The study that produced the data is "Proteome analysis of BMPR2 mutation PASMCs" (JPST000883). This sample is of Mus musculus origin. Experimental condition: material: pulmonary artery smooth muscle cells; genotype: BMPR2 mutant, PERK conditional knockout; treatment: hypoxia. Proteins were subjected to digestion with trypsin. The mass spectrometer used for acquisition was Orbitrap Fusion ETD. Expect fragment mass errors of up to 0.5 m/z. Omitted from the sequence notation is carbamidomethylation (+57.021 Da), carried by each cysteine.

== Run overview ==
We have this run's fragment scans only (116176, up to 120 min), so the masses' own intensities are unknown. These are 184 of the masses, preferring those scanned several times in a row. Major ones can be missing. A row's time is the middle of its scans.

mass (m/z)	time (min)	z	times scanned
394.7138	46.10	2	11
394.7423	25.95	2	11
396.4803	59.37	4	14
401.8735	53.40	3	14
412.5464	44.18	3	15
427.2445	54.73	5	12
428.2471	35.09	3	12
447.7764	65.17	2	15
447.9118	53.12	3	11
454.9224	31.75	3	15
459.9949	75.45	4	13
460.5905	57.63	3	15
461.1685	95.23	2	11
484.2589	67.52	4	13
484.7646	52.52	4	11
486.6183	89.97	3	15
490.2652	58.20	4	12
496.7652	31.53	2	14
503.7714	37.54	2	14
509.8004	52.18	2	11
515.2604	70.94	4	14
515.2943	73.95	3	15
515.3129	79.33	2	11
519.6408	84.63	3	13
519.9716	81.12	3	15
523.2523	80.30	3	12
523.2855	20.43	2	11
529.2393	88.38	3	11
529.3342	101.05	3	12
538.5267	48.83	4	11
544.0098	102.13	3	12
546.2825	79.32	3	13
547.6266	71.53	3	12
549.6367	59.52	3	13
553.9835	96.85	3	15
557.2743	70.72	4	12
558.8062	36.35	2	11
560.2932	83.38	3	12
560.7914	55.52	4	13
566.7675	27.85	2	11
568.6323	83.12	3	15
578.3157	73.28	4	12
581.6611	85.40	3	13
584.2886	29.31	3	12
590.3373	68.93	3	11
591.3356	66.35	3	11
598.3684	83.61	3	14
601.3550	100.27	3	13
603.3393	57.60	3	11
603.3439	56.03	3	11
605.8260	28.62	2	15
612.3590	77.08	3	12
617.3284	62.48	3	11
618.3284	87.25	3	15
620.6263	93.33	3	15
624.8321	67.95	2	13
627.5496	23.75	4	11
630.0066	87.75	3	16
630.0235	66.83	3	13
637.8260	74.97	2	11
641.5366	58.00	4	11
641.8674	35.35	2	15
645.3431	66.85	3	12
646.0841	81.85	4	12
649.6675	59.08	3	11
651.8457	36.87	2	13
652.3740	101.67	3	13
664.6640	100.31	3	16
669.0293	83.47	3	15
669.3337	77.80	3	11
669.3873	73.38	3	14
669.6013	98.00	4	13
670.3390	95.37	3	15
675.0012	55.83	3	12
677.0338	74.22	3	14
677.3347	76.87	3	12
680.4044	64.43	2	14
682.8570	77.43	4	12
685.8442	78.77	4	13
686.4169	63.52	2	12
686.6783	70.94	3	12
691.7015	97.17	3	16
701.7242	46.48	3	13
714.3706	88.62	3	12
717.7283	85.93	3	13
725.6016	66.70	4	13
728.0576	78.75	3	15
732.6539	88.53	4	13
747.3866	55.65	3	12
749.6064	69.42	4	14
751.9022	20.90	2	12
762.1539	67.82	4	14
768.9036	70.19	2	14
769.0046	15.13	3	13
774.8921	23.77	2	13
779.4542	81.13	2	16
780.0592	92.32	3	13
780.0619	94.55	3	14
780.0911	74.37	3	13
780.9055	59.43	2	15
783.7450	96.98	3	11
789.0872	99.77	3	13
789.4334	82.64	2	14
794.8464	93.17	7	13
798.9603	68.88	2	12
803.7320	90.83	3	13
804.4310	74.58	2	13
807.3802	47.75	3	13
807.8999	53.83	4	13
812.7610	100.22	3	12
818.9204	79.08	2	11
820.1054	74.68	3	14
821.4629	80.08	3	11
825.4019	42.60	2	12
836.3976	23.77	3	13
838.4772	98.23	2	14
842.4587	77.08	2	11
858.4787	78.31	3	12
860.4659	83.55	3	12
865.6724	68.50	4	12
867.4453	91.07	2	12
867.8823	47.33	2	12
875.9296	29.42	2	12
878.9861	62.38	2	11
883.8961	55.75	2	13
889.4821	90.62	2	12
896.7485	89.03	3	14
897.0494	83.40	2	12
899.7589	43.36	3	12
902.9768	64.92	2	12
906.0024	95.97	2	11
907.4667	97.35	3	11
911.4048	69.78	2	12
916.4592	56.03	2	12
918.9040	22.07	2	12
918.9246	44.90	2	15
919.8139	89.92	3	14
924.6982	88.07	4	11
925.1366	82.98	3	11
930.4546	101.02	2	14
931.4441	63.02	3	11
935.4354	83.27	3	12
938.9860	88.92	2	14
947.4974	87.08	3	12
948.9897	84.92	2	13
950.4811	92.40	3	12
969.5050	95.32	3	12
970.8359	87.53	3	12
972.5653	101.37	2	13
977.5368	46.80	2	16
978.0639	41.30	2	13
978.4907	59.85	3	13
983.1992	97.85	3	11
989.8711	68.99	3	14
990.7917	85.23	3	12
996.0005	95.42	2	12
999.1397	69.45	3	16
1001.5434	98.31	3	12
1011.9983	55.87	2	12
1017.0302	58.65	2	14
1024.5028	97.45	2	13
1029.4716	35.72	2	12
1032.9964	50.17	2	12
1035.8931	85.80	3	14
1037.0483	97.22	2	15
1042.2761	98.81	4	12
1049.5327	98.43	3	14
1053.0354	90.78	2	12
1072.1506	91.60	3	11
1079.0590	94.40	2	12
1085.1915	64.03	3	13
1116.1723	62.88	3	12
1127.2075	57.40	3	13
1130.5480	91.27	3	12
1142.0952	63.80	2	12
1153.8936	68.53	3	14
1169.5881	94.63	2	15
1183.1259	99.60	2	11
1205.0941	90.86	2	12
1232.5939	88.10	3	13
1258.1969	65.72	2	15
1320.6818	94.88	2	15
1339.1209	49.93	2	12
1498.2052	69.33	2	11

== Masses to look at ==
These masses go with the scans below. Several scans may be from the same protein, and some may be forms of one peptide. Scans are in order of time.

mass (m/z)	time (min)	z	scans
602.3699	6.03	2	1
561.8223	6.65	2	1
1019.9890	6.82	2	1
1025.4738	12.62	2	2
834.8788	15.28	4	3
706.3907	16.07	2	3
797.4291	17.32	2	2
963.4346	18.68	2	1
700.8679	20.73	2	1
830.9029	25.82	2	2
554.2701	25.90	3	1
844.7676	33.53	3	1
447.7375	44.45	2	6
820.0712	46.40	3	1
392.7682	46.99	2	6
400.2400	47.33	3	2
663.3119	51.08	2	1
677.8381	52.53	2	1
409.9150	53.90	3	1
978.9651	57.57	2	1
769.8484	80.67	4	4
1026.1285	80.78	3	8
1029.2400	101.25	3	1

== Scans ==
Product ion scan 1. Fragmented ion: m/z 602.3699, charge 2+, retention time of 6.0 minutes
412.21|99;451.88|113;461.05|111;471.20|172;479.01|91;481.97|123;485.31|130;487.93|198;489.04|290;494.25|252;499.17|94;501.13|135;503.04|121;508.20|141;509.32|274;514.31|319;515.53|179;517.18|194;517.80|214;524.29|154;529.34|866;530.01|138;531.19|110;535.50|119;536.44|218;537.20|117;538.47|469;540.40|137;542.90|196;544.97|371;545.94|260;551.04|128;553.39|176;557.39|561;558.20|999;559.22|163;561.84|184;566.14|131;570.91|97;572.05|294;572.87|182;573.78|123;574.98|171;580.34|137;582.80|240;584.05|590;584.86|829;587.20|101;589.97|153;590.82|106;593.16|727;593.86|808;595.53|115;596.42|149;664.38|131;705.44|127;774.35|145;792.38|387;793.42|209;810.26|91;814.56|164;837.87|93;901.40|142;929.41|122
Potential peptides:
1. AVLKGVHSHKK (prob. 90%)
2. KAVLKGVHSHK (prob. 5%)
Protein: Large ribosomal subunit protein uL23 (Rpl23a, P62751)
Assigned peaks (best match): 412.21 -> y3 or b4 | 499.17 -> y4 | 529.34 -> b10^2 | 593.16 -> p-18^2 | 705.44 -> b7 | 792.38 -> y7 | 793.42 -> y7+i | 929.41 -> b9

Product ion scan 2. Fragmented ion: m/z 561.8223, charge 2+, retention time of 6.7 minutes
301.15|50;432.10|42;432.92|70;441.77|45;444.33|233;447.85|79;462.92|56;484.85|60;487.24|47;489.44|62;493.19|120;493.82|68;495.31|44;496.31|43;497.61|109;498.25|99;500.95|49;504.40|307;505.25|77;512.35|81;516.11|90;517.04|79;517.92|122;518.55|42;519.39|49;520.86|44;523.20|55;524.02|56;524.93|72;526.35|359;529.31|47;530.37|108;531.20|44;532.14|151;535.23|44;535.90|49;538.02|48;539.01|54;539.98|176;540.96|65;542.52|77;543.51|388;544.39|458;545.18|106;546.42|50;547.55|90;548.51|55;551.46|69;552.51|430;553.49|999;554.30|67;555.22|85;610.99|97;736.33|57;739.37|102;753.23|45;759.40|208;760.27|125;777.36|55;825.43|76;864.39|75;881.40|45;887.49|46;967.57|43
Potential peptides:
1. KIQQLKNNH (prob. 70%)
2. another sequence or form (prob. 30%)
Protein: ATPase inhibitor, mitochondrial (Atp5if1, O35143), if the peptide is right
Assigned peaks: 497.61 -> y8^2 | 498.25 -> b4 | 512.35 -> y4 | 552.51 -> p-18^2 | 736.33 -> y6-17 | 739.37 -> b6 | 753.23 -> y6 | 864.39 -> y7-17 | 881.40 -> y7 | 967.57 -> b8

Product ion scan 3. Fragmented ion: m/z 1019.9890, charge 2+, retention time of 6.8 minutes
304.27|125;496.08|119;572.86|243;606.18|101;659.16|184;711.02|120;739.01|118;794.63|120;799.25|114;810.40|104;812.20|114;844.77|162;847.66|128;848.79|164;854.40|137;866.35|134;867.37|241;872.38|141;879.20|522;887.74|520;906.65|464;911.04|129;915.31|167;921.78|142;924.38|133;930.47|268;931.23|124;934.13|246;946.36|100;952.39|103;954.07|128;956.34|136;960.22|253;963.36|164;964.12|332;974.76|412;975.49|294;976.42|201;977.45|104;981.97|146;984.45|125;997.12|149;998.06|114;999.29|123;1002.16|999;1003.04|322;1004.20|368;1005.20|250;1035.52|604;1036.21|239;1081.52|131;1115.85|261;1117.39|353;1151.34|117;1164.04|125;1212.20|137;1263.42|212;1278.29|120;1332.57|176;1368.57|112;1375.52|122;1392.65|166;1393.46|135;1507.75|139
Potential peptides:
1. KHHEDEIDHHSKEIER (prob. 98%)
Protein: ATPase inhibitor, mitochondrial (Atp5if1, O35143)
Assigned peaks: 304.27 -> y2 | 872.38 -> b7-17 | 887.74 -> y14^2 | 1004.20 -> b8 | 1005.20 -> b8+i | 1035.52 -> y8 | 1263.42 -> y10 | 1278.29 -> b10 | 1375.52 -> y11-17 | 1392.65 -> y11 | 1393.46 -> y11+i | 1507.75 -> y12

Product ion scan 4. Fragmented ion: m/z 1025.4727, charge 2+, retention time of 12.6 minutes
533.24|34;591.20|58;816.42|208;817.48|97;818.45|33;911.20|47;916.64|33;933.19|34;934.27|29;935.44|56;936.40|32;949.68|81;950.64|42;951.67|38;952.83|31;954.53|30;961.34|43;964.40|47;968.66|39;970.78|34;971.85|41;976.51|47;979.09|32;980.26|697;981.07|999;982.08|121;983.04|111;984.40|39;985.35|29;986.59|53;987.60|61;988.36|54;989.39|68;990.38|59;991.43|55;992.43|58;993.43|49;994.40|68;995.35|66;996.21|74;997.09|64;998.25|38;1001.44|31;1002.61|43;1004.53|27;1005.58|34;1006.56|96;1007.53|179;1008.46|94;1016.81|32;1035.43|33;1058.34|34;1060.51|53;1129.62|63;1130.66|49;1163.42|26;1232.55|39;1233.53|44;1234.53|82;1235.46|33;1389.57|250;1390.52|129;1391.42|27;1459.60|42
Potential peptides:
1. SMVNTKPEKAEEDSEEAR (prob. 90%)
Protein: Hsp90 co-chaperone Cdc37 (Cdc37, Q61081)
Assigned peaks: 533.24 -> b5 | 591.20 -> y5 | 964.40 -> y8 | 1035.43 -> y9 | 1163.42 -> y10 | 1389.57 -> y12 | 1390.52 -> y12+i | 1459.60 -> b13

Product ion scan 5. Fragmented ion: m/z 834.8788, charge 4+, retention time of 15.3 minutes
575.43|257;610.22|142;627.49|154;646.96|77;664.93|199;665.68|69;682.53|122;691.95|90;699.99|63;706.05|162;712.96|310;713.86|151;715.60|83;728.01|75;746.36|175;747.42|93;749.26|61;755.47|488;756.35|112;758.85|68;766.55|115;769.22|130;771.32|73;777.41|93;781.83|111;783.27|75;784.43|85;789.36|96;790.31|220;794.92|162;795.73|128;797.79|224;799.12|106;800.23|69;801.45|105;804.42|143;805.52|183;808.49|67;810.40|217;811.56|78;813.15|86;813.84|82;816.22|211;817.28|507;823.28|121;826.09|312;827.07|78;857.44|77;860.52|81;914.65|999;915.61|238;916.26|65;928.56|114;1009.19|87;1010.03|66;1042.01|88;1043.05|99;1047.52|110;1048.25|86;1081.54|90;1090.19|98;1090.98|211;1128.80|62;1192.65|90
Potential peptides: no reliable match

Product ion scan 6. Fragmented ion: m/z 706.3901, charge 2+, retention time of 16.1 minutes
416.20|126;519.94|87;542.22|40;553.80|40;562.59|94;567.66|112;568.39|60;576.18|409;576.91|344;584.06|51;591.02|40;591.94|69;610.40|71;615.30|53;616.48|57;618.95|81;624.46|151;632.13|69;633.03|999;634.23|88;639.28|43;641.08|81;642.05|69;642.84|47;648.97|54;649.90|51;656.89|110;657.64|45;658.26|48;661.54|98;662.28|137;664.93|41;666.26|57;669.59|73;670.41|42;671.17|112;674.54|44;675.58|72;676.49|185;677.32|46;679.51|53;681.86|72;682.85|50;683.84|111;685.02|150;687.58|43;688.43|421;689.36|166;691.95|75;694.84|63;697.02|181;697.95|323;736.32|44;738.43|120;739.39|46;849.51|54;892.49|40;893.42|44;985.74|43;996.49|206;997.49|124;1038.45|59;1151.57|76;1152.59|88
Potential peptides:
1. MKRPPKGNEILE (prob. 99%)
Protein: Sphingolipid delta(4)-desaturase DES1 (Degs1, O09005)
Assigned peaks: 416.20 -> b3 | 519.94 -> b9^2 | 576.18 -> b10^2 | 576.91 -> y10^2 | 610.40 -> b5 | 633.03 -> b11^2 | 641.08 -> y11^2 | 738.43 -> b6 | 739.39 -> b6+i | 892.49 -> b8-17 | 996.49 -> y9 | 997.49 -> y9+i | 1038.45 -> b9 | 1151.57 -> b10 | 1152.59 -> y10

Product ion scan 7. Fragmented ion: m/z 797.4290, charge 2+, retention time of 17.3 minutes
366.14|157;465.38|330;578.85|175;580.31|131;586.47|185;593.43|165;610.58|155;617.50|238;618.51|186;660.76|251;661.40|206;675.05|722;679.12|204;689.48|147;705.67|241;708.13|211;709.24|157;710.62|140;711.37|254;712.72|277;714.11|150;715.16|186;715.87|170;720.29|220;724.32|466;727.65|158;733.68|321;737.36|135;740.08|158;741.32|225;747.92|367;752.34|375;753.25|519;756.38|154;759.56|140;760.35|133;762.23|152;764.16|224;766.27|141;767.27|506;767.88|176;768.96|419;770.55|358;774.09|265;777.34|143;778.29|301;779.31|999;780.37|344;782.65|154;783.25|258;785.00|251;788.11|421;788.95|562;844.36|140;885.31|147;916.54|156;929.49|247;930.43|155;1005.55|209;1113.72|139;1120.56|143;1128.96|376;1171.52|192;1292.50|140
Potential peptides:
1. VHEELRNHGLYVK (prob. 99%)
Protein: Neutral alpha-glucosidase AB (Ganab, Q8BHN3)
Assigned peaks: 366.14 -> b3 | 580.31 -> a5 | 675.05 -> b11^2 | 724.32 -> b12^2 | 747.92 -> y12^2 | 788.11 -> p-18^2

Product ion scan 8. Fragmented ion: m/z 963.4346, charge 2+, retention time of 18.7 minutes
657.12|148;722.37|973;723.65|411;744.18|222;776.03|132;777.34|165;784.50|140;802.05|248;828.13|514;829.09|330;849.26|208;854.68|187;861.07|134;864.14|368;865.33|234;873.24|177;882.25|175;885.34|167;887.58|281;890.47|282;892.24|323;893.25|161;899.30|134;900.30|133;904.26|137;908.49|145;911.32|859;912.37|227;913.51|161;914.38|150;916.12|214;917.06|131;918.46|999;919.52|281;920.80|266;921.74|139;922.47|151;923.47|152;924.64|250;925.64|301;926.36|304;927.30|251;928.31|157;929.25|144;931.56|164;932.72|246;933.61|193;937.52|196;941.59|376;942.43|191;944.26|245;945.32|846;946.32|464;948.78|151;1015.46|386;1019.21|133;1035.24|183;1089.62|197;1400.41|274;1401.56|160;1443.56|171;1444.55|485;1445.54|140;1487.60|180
Potential peptides:
1. AQAPASPYNDYEGRKGDS (prob. 90%)
Protein: Retinoic acid-induced protein 3 (Gprc5a, Q8BHL4)
Assigned peaks: 828.13 -> y15^2 | 864.14 -> y16^2 | 882.25 -> b9-18 | 911.32 -> y8 | 912.37 -> y8+i | 1015.46 -> b10 | 1400.41 -> y12 | 1401.56 -> y12+i | 1487.60 -> y13

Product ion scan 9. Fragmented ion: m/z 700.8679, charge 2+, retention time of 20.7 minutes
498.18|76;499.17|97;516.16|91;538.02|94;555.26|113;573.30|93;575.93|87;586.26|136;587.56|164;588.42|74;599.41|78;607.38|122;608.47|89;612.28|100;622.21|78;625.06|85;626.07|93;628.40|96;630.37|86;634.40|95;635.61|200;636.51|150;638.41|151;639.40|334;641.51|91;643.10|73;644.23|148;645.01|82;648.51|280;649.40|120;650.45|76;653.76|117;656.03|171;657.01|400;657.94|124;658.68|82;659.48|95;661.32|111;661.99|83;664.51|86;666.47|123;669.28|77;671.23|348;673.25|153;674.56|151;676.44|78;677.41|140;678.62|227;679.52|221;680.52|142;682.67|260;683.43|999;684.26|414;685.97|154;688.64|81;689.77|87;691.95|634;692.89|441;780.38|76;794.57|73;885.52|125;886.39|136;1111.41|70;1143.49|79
Potential peptides:
1. EKEEPLNEKVVS (prob. 90%)
Protein: Mitochondrial inner membrane m-AAA protease component AFG3L2 (Afg3l2, Q8JZQ2)
Assigned peaks: 498.18 -> b4-18 | 499.17 -> b4-17 | 516.16 -> b4 | 691.95 -> p-18^2 | 885.52 -> y8 | 1143.49 -> y10

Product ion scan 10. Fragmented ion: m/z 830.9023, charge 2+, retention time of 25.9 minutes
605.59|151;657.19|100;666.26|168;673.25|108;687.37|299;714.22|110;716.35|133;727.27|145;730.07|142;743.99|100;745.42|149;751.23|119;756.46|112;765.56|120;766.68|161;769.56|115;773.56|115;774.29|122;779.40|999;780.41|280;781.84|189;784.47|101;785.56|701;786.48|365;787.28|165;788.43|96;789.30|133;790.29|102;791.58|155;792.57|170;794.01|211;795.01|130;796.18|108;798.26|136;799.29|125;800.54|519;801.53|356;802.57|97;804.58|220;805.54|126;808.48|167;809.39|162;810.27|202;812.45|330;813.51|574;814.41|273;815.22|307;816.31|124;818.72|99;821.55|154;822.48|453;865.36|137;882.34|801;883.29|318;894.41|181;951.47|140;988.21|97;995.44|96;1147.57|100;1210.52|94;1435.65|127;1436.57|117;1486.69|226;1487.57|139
Potential peptides:
1. AHCQNRDLSQYIR (prob. 99%)
Protein: Lysozyme C-2 (Lyz2, P08905)
Assigned peaks: 666.26 -> y5 | 779.40 -> y6 | 780.41 -> y6+i | 865.36 -> b7-17 | 882.34 -> b7 | 883.29 -> b7+i | 894.41 -> y7 | 995.44 -> b8 | 1147.57 -> y9-17 | 1210.52 -> b10 | 1435.65 -> y11-17 | 1436.57 -> y11-17+i | 1486.69 -> b12 | 1487.57 -> b12+i

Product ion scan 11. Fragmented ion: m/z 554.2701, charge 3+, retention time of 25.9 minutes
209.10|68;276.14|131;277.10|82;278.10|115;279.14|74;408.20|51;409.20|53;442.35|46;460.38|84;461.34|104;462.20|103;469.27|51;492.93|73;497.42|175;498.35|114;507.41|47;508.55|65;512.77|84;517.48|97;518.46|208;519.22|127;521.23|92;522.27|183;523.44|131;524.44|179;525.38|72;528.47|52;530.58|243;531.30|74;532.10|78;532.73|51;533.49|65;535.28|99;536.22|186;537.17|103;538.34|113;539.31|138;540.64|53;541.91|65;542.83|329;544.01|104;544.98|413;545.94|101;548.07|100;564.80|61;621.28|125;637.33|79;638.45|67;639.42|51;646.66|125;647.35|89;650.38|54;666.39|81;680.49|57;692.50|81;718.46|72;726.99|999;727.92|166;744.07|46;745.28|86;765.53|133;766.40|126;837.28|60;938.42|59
Potential peptides:
1. AHCQNRDLSQYIR (prob. 95%)
Protein: Lysozyme C-2 (Lyz2, P08905)
Assigned peaks: 209.10 -> b2 | 541.91 -> b9^2 | 666.39 -> y5 | 726.99 -> y11^2 | 744.07 -> b12^2

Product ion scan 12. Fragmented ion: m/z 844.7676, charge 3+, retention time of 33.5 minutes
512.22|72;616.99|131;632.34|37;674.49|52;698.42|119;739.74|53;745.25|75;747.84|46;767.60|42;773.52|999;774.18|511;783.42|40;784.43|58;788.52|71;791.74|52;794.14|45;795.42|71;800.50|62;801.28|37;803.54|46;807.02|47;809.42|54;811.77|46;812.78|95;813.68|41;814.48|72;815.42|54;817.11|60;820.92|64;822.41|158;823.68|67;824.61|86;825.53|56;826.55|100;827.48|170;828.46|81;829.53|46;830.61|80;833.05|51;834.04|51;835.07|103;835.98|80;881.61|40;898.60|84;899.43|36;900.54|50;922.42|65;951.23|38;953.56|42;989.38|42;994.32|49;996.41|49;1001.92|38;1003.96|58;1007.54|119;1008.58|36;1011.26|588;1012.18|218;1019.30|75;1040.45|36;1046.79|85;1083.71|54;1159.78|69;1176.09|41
Potential peptides:
1. VDPEAPQPTHIDVHIHQESALAK (prob. 90%)
Protein: Transmembrane protein 176A (Tmem176a, Q9DCS1)
Assigned peaks: 512.22 -> b5 | 616.99 -> y11^2 | 698.42 -> y19^3 | 773.52 -> y21^3 | 898.60 -> y16^2 | 996.41 -> y9 | 1011.26 -> y18^2 | 1046.79 -> y19^2 | 1159.78 -> y21^2

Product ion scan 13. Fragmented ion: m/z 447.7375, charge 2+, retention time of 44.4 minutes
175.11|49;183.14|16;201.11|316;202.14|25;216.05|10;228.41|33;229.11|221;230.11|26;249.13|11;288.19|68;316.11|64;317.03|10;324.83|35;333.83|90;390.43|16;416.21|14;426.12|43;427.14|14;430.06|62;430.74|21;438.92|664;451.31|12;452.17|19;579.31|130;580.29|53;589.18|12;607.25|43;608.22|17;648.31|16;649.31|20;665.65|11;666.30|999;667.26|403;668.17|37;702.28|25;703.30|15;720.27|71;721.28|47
Compared with scan 10, this peptide measures about 766.33 Da lighter. Recurring here: that scan's y5. Shifted by that mass: that scan's b8 to 229.11 (b2 here), b12 to 720.27 (b6 here).
Potential peptides:
1. DLSQYIR (prob. 99%)
Protein: Lysozyme C-2 (Lyz2, P08905) (or a close relative)
Assigned peaks: 175.11 -> y1 | 201.11 -> a2 | 229.11 -> b2 | 316.11 -> b3 | 333.83 -> y5^2 | 426.12 -> b4-18 | 438.92 -> p-18^2 | 579.31 -> y4 | 580.29 -> y4+i | 607.25 -> b5 | 608.22 -> b5+i | 649.31 -> y5-17 | 666.30 -> y5 | 667.26 -> y5+i | 702.28 -> b6-18 | 720.27 -> b6

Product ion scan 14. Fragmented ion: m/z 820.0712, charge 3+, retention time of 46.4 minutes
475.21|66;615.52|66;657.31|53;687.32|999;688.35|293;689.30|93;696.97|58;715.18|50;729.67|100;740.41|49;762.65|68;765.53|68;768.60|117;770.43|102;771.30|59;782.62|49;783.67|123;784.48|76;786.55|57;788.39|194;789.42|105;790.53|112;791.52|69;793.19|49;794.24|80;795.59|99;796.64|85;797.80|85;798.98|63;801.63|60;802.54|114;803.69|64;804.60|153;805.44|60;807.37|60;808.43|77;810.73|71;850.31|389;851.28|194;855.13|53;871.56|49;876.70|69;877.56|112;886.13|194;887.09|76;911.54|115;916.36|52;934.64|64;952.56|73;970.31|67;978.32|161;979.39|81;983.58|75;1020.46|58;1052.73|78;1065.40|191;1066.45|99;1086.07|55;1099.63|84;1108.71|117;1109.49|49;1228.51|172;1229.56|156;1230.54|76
Potential peptides:
1. LKPDTPYTITVYSQYPDGEGGR with an M+1 precursor (prob. 90%)
Protein: Collagen alpha-1(XII) chain (Col12a1, Q60847)
Assigned peaks: 475.21 -> y5 | 615.52 -> b11^2 | 687.32 -> y7 | 688.35 -> y7+i | 696.97 -> b12^2 | 740.41 -> b13^2 | 795.59 -> b14-18^2 | 804.60 -> b14^2 | 850.31 -> y8 | 851.28 -> y8+i | 886.13 -> b15^2 | 916.36 -> b8 | 934.64 -> b16^2 | 978.32 -> y9 | 979.39 -> y9+i | 1020.46 -> b18^2 | 1065.40 -> y10 | 1066.45 -> y10+i | 1099.63 -> y20-18^2 | 1108.71 -> y20^2 | 1228.51 -> y11

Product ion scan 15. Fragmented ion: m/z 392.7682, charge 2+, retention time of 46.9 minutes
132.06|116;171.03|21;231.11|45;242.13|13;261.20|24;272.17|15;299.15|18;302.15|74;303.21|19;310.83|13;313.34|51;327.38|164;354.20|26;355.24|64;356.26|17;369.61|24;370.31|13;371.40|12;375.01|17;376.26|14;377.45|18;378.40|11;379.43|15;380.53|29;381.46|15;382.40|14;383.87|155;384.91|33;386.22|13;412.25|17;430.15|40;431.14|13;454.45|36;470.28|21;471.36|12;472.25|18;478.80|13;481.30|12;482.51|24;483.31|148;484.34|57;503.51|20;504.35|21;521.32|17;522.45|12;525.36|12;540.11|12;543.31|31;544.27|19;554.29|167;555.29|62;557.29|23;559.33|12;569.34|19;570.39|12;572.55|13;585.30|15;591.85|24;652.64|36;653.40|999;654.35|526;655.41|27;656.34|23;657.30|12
Potential peptides:
1. KLLGAAVI (prob. 99%)
Protein: Transmembrane protein 176A (Tmem176a, Q9DCS1)
Assigned peaks: 132.06 -> y1 | 231.11 -> y2 | 302.15 -> y3 | 327.38 -> b7^2 or a3 | 355.24 -> b3 | 356.26 -> b3+i | 383.87 -> p-18^2 | 430.15 -> y5 | 431.14 -> y5+i | 483.31 -> b5 | 484.34 -> b5+i | 543.31 -> y6 | 554.29 -> b6 | 555.29 -> b6+i | 653.40 -> b7 | 654.35 -> b7+i

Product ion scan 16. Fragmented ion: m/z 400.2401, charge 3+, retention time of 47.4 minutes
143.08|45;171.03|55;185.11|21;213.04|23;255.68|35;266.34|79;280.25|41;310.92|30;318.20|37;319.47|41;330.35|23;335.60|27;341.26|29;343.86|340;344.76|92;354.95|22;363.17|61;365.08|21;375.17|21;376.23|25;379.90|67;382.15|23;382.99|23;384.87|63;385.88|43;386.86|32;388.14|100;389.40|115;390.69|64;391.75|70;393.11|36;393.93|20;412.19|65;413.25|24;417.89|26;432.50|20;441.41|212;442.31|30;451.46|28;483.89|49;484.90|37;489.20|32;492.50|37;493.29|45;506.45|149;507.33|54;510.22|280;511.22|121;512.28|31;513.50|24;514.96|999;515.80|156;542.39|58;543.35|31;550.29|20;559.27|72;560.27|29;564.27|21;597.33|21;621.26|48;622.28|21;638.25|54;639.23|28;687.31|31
Potential peptides:
1. LAALAAWQKAR (prob. 60%)
2. another sequence or form (prob. 40%)
Protein: Nucleolar protein 8 (Nol8, Q3UHX0), if the peptide is right
Assigned peaks: 185.11 -> b2

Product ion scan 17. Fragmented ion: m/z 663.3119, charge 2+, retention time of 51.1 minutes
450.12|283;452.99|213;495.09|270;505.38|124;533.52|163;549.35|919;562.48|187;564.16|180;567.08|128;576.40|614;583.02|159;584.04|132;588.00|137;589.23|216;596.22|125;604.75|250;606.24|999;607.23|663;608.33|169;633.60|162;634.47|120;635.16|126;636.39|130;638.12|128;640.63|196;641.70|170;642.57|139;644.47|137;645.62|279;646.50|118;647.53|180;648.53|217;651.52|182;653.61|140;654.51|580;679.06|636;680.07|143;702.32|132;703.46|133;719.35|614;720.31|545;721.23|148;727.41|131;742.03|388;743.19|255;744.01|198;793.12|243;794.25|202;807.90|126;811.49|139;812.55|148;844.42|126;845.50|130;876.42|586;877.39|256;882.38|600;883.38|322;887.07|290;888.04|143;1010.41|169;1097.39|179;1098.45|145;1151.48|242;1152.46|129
Compared with scan 13, the neutral mass is about 431.15 Da heavier. Shifted by that mass, divided by the ion's charge: scan 13's b6 to 1151.48 (b9 here), y1 to 606.24 (y5 here), y4 to 1010.41 (y8 here), y5 to 1097.39 (y9 here), y5^2 to 549.35 (y9^2 here).
Potential peptides:
1. DLSQYIRN(deam)CGV (prob. 99%)
Protein: Lysozyme C-2 (Lyz2, P08905) (or a close relative)
Assigned peaks: 450.12 -> y4 | 549.35 -> y9^2 | 576.40 -> b9^2 | 589.23 -> b5-18 or y5-17 | 606.24 -> y5 | 654.51 -> p-18^2 | 702.32 -> b6-18 or y6-17 | 719.35 -> y6 | 876.42 -> b7 | 877.39 -> b7+i | 882.38 -> y7 | 883.38 -> y7+i | 1010.41 -> y8 | 1097.39 -> y9 | 1098.45 -> y9+i | 1151.48 -> b9 | 1152.46 -> b9+i

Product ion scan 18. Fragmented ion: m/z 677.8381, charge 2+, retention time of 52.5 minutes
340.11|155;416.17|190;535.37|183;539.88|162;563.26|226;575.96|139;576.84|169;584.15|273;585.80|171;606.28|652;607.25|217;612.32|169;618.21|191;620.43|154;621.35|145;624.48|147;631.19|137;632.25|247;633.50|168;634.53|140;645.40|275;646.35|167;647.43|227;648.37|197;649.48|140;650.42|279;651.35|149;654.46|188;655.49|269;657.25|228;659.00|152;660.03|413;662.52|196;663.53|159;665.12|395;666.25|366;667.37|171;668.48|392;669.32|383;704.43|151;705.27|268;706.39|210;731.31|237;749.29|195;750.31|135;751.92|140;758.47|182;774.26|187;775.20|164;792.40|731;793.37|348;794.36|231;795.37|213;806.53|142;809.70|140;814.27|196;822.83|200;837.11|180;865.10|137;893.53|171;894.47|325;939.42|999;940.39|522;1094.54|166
Potential peptides:
1. GMGGLFSVGETTAK (prob. 99%)
Protein: Mitochondrial inner membrane m-AAA protease component AFG3L2 (Afg3l2, Q8JZQ2)
Assigned peaks: 416.17 -> b5 | 563.26 -> b6 | 606.28 -> y6 | 607.25 -> y6+i | 632.25 -> b7-18 | 650.42 -> b7 | 651.35 -> b7+i | 668.48 -> p-18^2 | 705.27 -> y7 | 731.31 -> b8-18 | 749.29 -> b8 | 792.40 -> y8 | 793.37 -> y8+i | 939.42 -> y9 | 940.39 -> y9+i

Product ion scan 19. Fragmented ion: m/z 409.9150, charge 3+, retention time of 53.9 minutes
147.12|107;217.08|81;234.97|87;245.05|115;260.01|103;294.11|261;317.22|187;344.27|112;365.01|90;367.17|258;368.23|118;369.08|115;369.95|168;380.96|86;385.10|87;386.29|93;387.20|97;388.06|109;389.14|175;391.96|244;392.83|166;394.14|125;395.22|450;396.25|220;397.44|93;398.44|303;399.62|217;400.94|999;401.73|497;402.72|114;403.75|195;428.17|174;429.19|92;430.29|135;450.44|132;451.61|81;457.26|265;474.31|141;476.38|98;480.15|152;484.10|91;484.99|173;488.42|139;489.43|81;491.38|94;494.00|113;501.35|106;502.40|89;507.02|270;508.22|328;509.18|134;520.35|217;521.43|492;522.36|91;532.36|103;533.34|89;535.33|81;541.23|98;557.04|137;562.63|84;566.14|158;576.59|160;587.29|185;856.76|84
Potential peptides:
1. DAQLIKELGLK (prob. 99%)
Protein: Persulfide dioxygenase ETHE1, mitochondrial (Ethe1, Q9DCM0)
Assigned peaks: 147.12 -> y1 | 260.01 -> y2 | 317.22 -> y3 | 344.27 -> y6^2 | 400.94 -> y7^2 | 428.17 -> b4 | 430.29 -> y4 | 457.26 -> y8^2 | 484.99 -> b9^2 | 521.43 -> y9^2 | 541.23 -> b5 or b10^2 | 557.04 -> y10^2

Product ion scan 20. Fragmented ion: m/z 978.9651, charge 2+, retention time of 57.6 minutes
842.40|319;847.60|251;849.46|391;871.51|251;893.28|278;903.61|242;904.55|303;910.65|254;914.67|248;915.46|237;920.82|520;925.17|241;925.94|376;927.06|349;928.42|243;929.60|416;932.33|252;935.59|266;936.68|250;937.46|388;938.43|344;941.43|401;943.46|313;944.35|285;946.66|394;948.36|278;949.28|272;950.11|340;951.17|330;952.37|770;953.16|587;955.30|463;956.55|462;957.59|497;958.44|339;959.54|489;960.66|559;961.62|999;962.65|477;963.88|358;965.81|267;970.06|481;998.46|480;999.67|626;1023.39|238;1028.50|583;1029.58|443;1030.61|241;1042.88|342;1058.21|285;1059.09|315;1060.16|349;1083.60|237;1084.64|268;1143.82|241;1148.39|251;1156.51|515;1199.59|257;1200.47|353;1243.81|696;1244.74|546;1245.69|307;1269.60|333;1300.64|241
Potential peptides:
1. ESLENDLKSVNFDMTSK (prob. 90%)
Protein: Programmed cell death 6-interacting protein (Pdcd6ip, Q9WU78)
Assigned peaks: 842.40 -> y7 | 914.67 -> y16^2 | 929.60 -> b8 | 941.43 -> y8 | 970.06 -> p-18^2 | 1028.50 -> y9 | 1029.58 -> y9+i | 1156.51 -> y10 | 1269.60 -> y11

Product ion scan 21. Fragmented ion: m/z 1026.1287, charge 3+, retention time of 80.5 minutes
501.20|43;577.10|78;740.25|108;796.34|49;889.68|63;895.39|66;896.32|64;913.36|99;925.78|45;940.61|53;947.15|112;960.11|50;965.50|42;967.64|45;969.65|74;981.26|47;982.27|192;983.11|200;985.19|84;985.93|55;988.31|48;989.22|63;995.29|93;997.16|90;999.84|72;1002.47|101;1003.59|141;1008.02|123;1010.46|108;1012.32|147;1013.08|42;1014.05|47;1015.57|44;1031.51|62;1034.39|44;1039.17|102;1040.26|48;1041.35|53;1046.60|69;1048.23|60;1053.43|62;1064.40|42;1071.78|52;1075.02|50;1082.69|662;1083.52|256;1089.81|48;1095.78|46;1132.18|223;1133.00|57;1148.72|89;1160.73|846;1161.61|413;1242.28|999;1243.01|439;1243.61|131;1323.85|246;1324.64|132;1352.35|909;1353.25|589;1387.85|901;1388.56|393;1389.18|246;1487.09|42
Potential peptides:
1. NGMAGYYGVSLADWVCLAQHESNYNTR (prob. 99%)
Protein: Lysozyme C-2 (Lyz2, P08905)
Assigned peaks: 740.25 -> b7-17 | 889.68 -> y14^2 | 895.39 -> b9-18 | 913.36 -> b9 | 947.15 -> y15^2 | 1002.47 -> y8-18 | 1039.17 -> y17^2 | 1082.69 -> y18^2 | 1132.18 -> y19^2 | 1148.72 -> y9 | 1160.73 -> y20^2 | 1242.28 -> y21^2 | 1323.85 -> y22^2 | 1352.35 -> y23^2 | 1387.85 -> y24^2

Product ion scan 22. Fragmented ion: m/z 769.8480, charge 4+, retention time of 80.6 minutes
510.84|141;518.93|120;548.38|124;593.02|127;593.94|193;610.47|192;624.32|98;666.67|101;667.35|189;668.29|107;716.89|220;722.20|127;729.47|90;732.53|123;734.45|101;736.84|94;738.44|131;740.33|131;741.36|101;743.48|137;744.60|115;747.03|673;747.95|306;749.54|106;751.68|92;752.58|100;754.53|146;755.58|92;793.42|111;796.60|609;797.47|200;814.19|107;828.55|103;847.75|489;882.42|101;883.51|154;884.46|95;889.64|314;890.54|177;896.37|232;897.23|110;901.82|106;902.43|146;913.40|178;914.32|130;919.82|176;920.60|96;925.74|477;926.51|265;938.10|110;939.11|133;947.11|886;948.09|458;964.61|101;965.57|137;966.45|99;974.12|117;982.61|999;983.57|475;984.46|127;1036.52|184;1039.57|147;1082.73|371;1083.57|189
Same neutral mass as scan 21, in a different charge state and at about the same time. Shared peaks include that scan's b9, y14^2, y15^2 and y18^2.
Potential peptides:
1. NGMAGYYGVSLADWVCLAQHESNYNTR (prob. 99%)
Protein: Lysozyme C-2 (Lyz2, P08905)
Assigned peaks: 667.35 -> y5 | 668.29 -> y5+i | 740.33 -> b7-17 | 743.48 -> b14^2 | 747.03 -> y12^2 | 754.53 -> y6 | 755.58 -> y6+i | 796.60 -> y13^2 | 814.19 -> b8 | 883.51 -> y7 | 884.46 -> y7+i | 889.64 -> y14^2 | 913.40 -> b9 | 914.32 -> b9+i | 925.74 -> y24^3 | 947.11 -> y15^2 | 982.61 -> y16^2 | 1082.73 -> y18^2

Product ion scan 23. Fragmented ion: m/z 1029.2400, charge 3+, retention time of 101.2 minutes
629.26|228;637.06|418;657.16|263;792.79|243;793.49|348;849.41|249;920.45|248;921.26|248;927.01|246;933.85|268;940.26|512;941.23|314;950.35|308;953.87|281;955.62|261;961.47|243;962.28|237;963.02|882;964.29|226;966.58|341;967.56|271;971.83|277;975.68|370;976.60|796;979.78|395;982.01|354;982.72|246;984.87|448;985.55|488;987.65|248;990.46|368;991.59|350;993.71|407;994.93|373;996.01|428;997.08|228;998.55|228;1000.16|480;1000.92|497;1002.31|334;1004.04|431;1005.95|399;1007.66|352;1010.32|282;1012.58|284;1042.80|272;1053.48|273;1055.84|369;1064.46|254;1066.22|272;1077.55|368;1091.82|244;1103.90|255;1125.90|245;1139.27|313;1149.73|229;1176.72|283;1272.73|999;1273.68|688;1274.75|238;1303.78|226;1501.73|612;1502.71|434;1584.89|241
Potential peptides: no peptide assigned

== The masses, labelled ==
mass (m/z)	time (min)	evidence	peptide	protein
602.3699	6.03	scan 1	AVLKGVHSHKK	Rpl23a
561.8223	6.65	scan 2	KIQQLKNNH (uncertain)	Atp5if1, if the peptide is right
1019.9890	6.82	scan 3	KHHEDEIDHHSKEIER	Atp5if1
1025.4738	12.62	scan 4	SMVNTKPEKAEEDSEEAR	Cdc37
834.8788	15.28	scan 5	unknown	-
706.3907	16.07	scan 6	MKRPPKGNEILE	Degs1
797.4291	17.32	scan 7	VHEELRNHGLYVK	Ganab
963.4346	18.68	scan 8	AQAPASPYNDYEGRKGDS	Gprc5a
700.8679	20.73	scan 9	EKEEPLNEKVVS	Afg3l2
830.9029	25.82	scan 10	AHCQNRDLSQYIR	Lyz2
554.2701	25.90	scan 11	AHCQNRDLSQYIR	Lyz2
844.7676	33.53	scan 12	VDPEAPQPTHIDVHIHQESALAK	Tmem176a
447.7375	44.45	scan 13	DLSQYIR	Lyz2 (or a close relative)
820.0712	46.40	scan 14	LKPDTPYTITVYSQYPDGEGGR with an M+1 precursor	Col12a1
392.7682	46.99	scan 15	KLLGAAVI	Tmem176a
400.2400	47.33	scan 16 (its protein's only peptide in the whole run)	LAALAAWQKAR (uncertain)	Nol8, if the peptide is right (rests on one peptide)
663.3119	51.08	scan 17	DLSQYIRN(deam)CGV	Lyz2 (or a close relative)
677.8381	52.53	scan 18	GMGGLFSVGETTAK	Afg3l2
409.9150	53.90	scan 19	DAQLIKELGLK	Ethe1
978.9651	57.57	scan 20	ESLENDLKSVNFDMTSK	Pdcd6ip
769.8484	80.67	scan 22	NGMAGYYGVSLADWVCLAQHESNYNTR	Lyz2
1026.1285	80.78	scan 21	NGMAGYYGVSLADWVCLAQHESNYNTR	Lyz2
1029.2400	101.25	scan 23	unknown	-

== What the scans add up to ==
- Scans 9 and 18: 2 peptides of Mitochondrial inner membrane m-AAA protease component AFG3L2 (Afg3l2, Q8JZQ2). These scans cover residues 283-296 and 791-802 of its 802 residues.
- Scans 10, 11, 13, 17, 21 and 22: 4 peptides of Lysozyme C-2 (Lyz2, P08905). These scans cover residues 33-59 and 132-148 of its 148 residues. 2 of the peptides could also come from a close relative.
- Scans 12 and 15: 2 peptides of Transmembrane protein 176A (Tmem176a, Q9DCS1). These scans cover residues 13-35 and 237-244 of its 244 residues.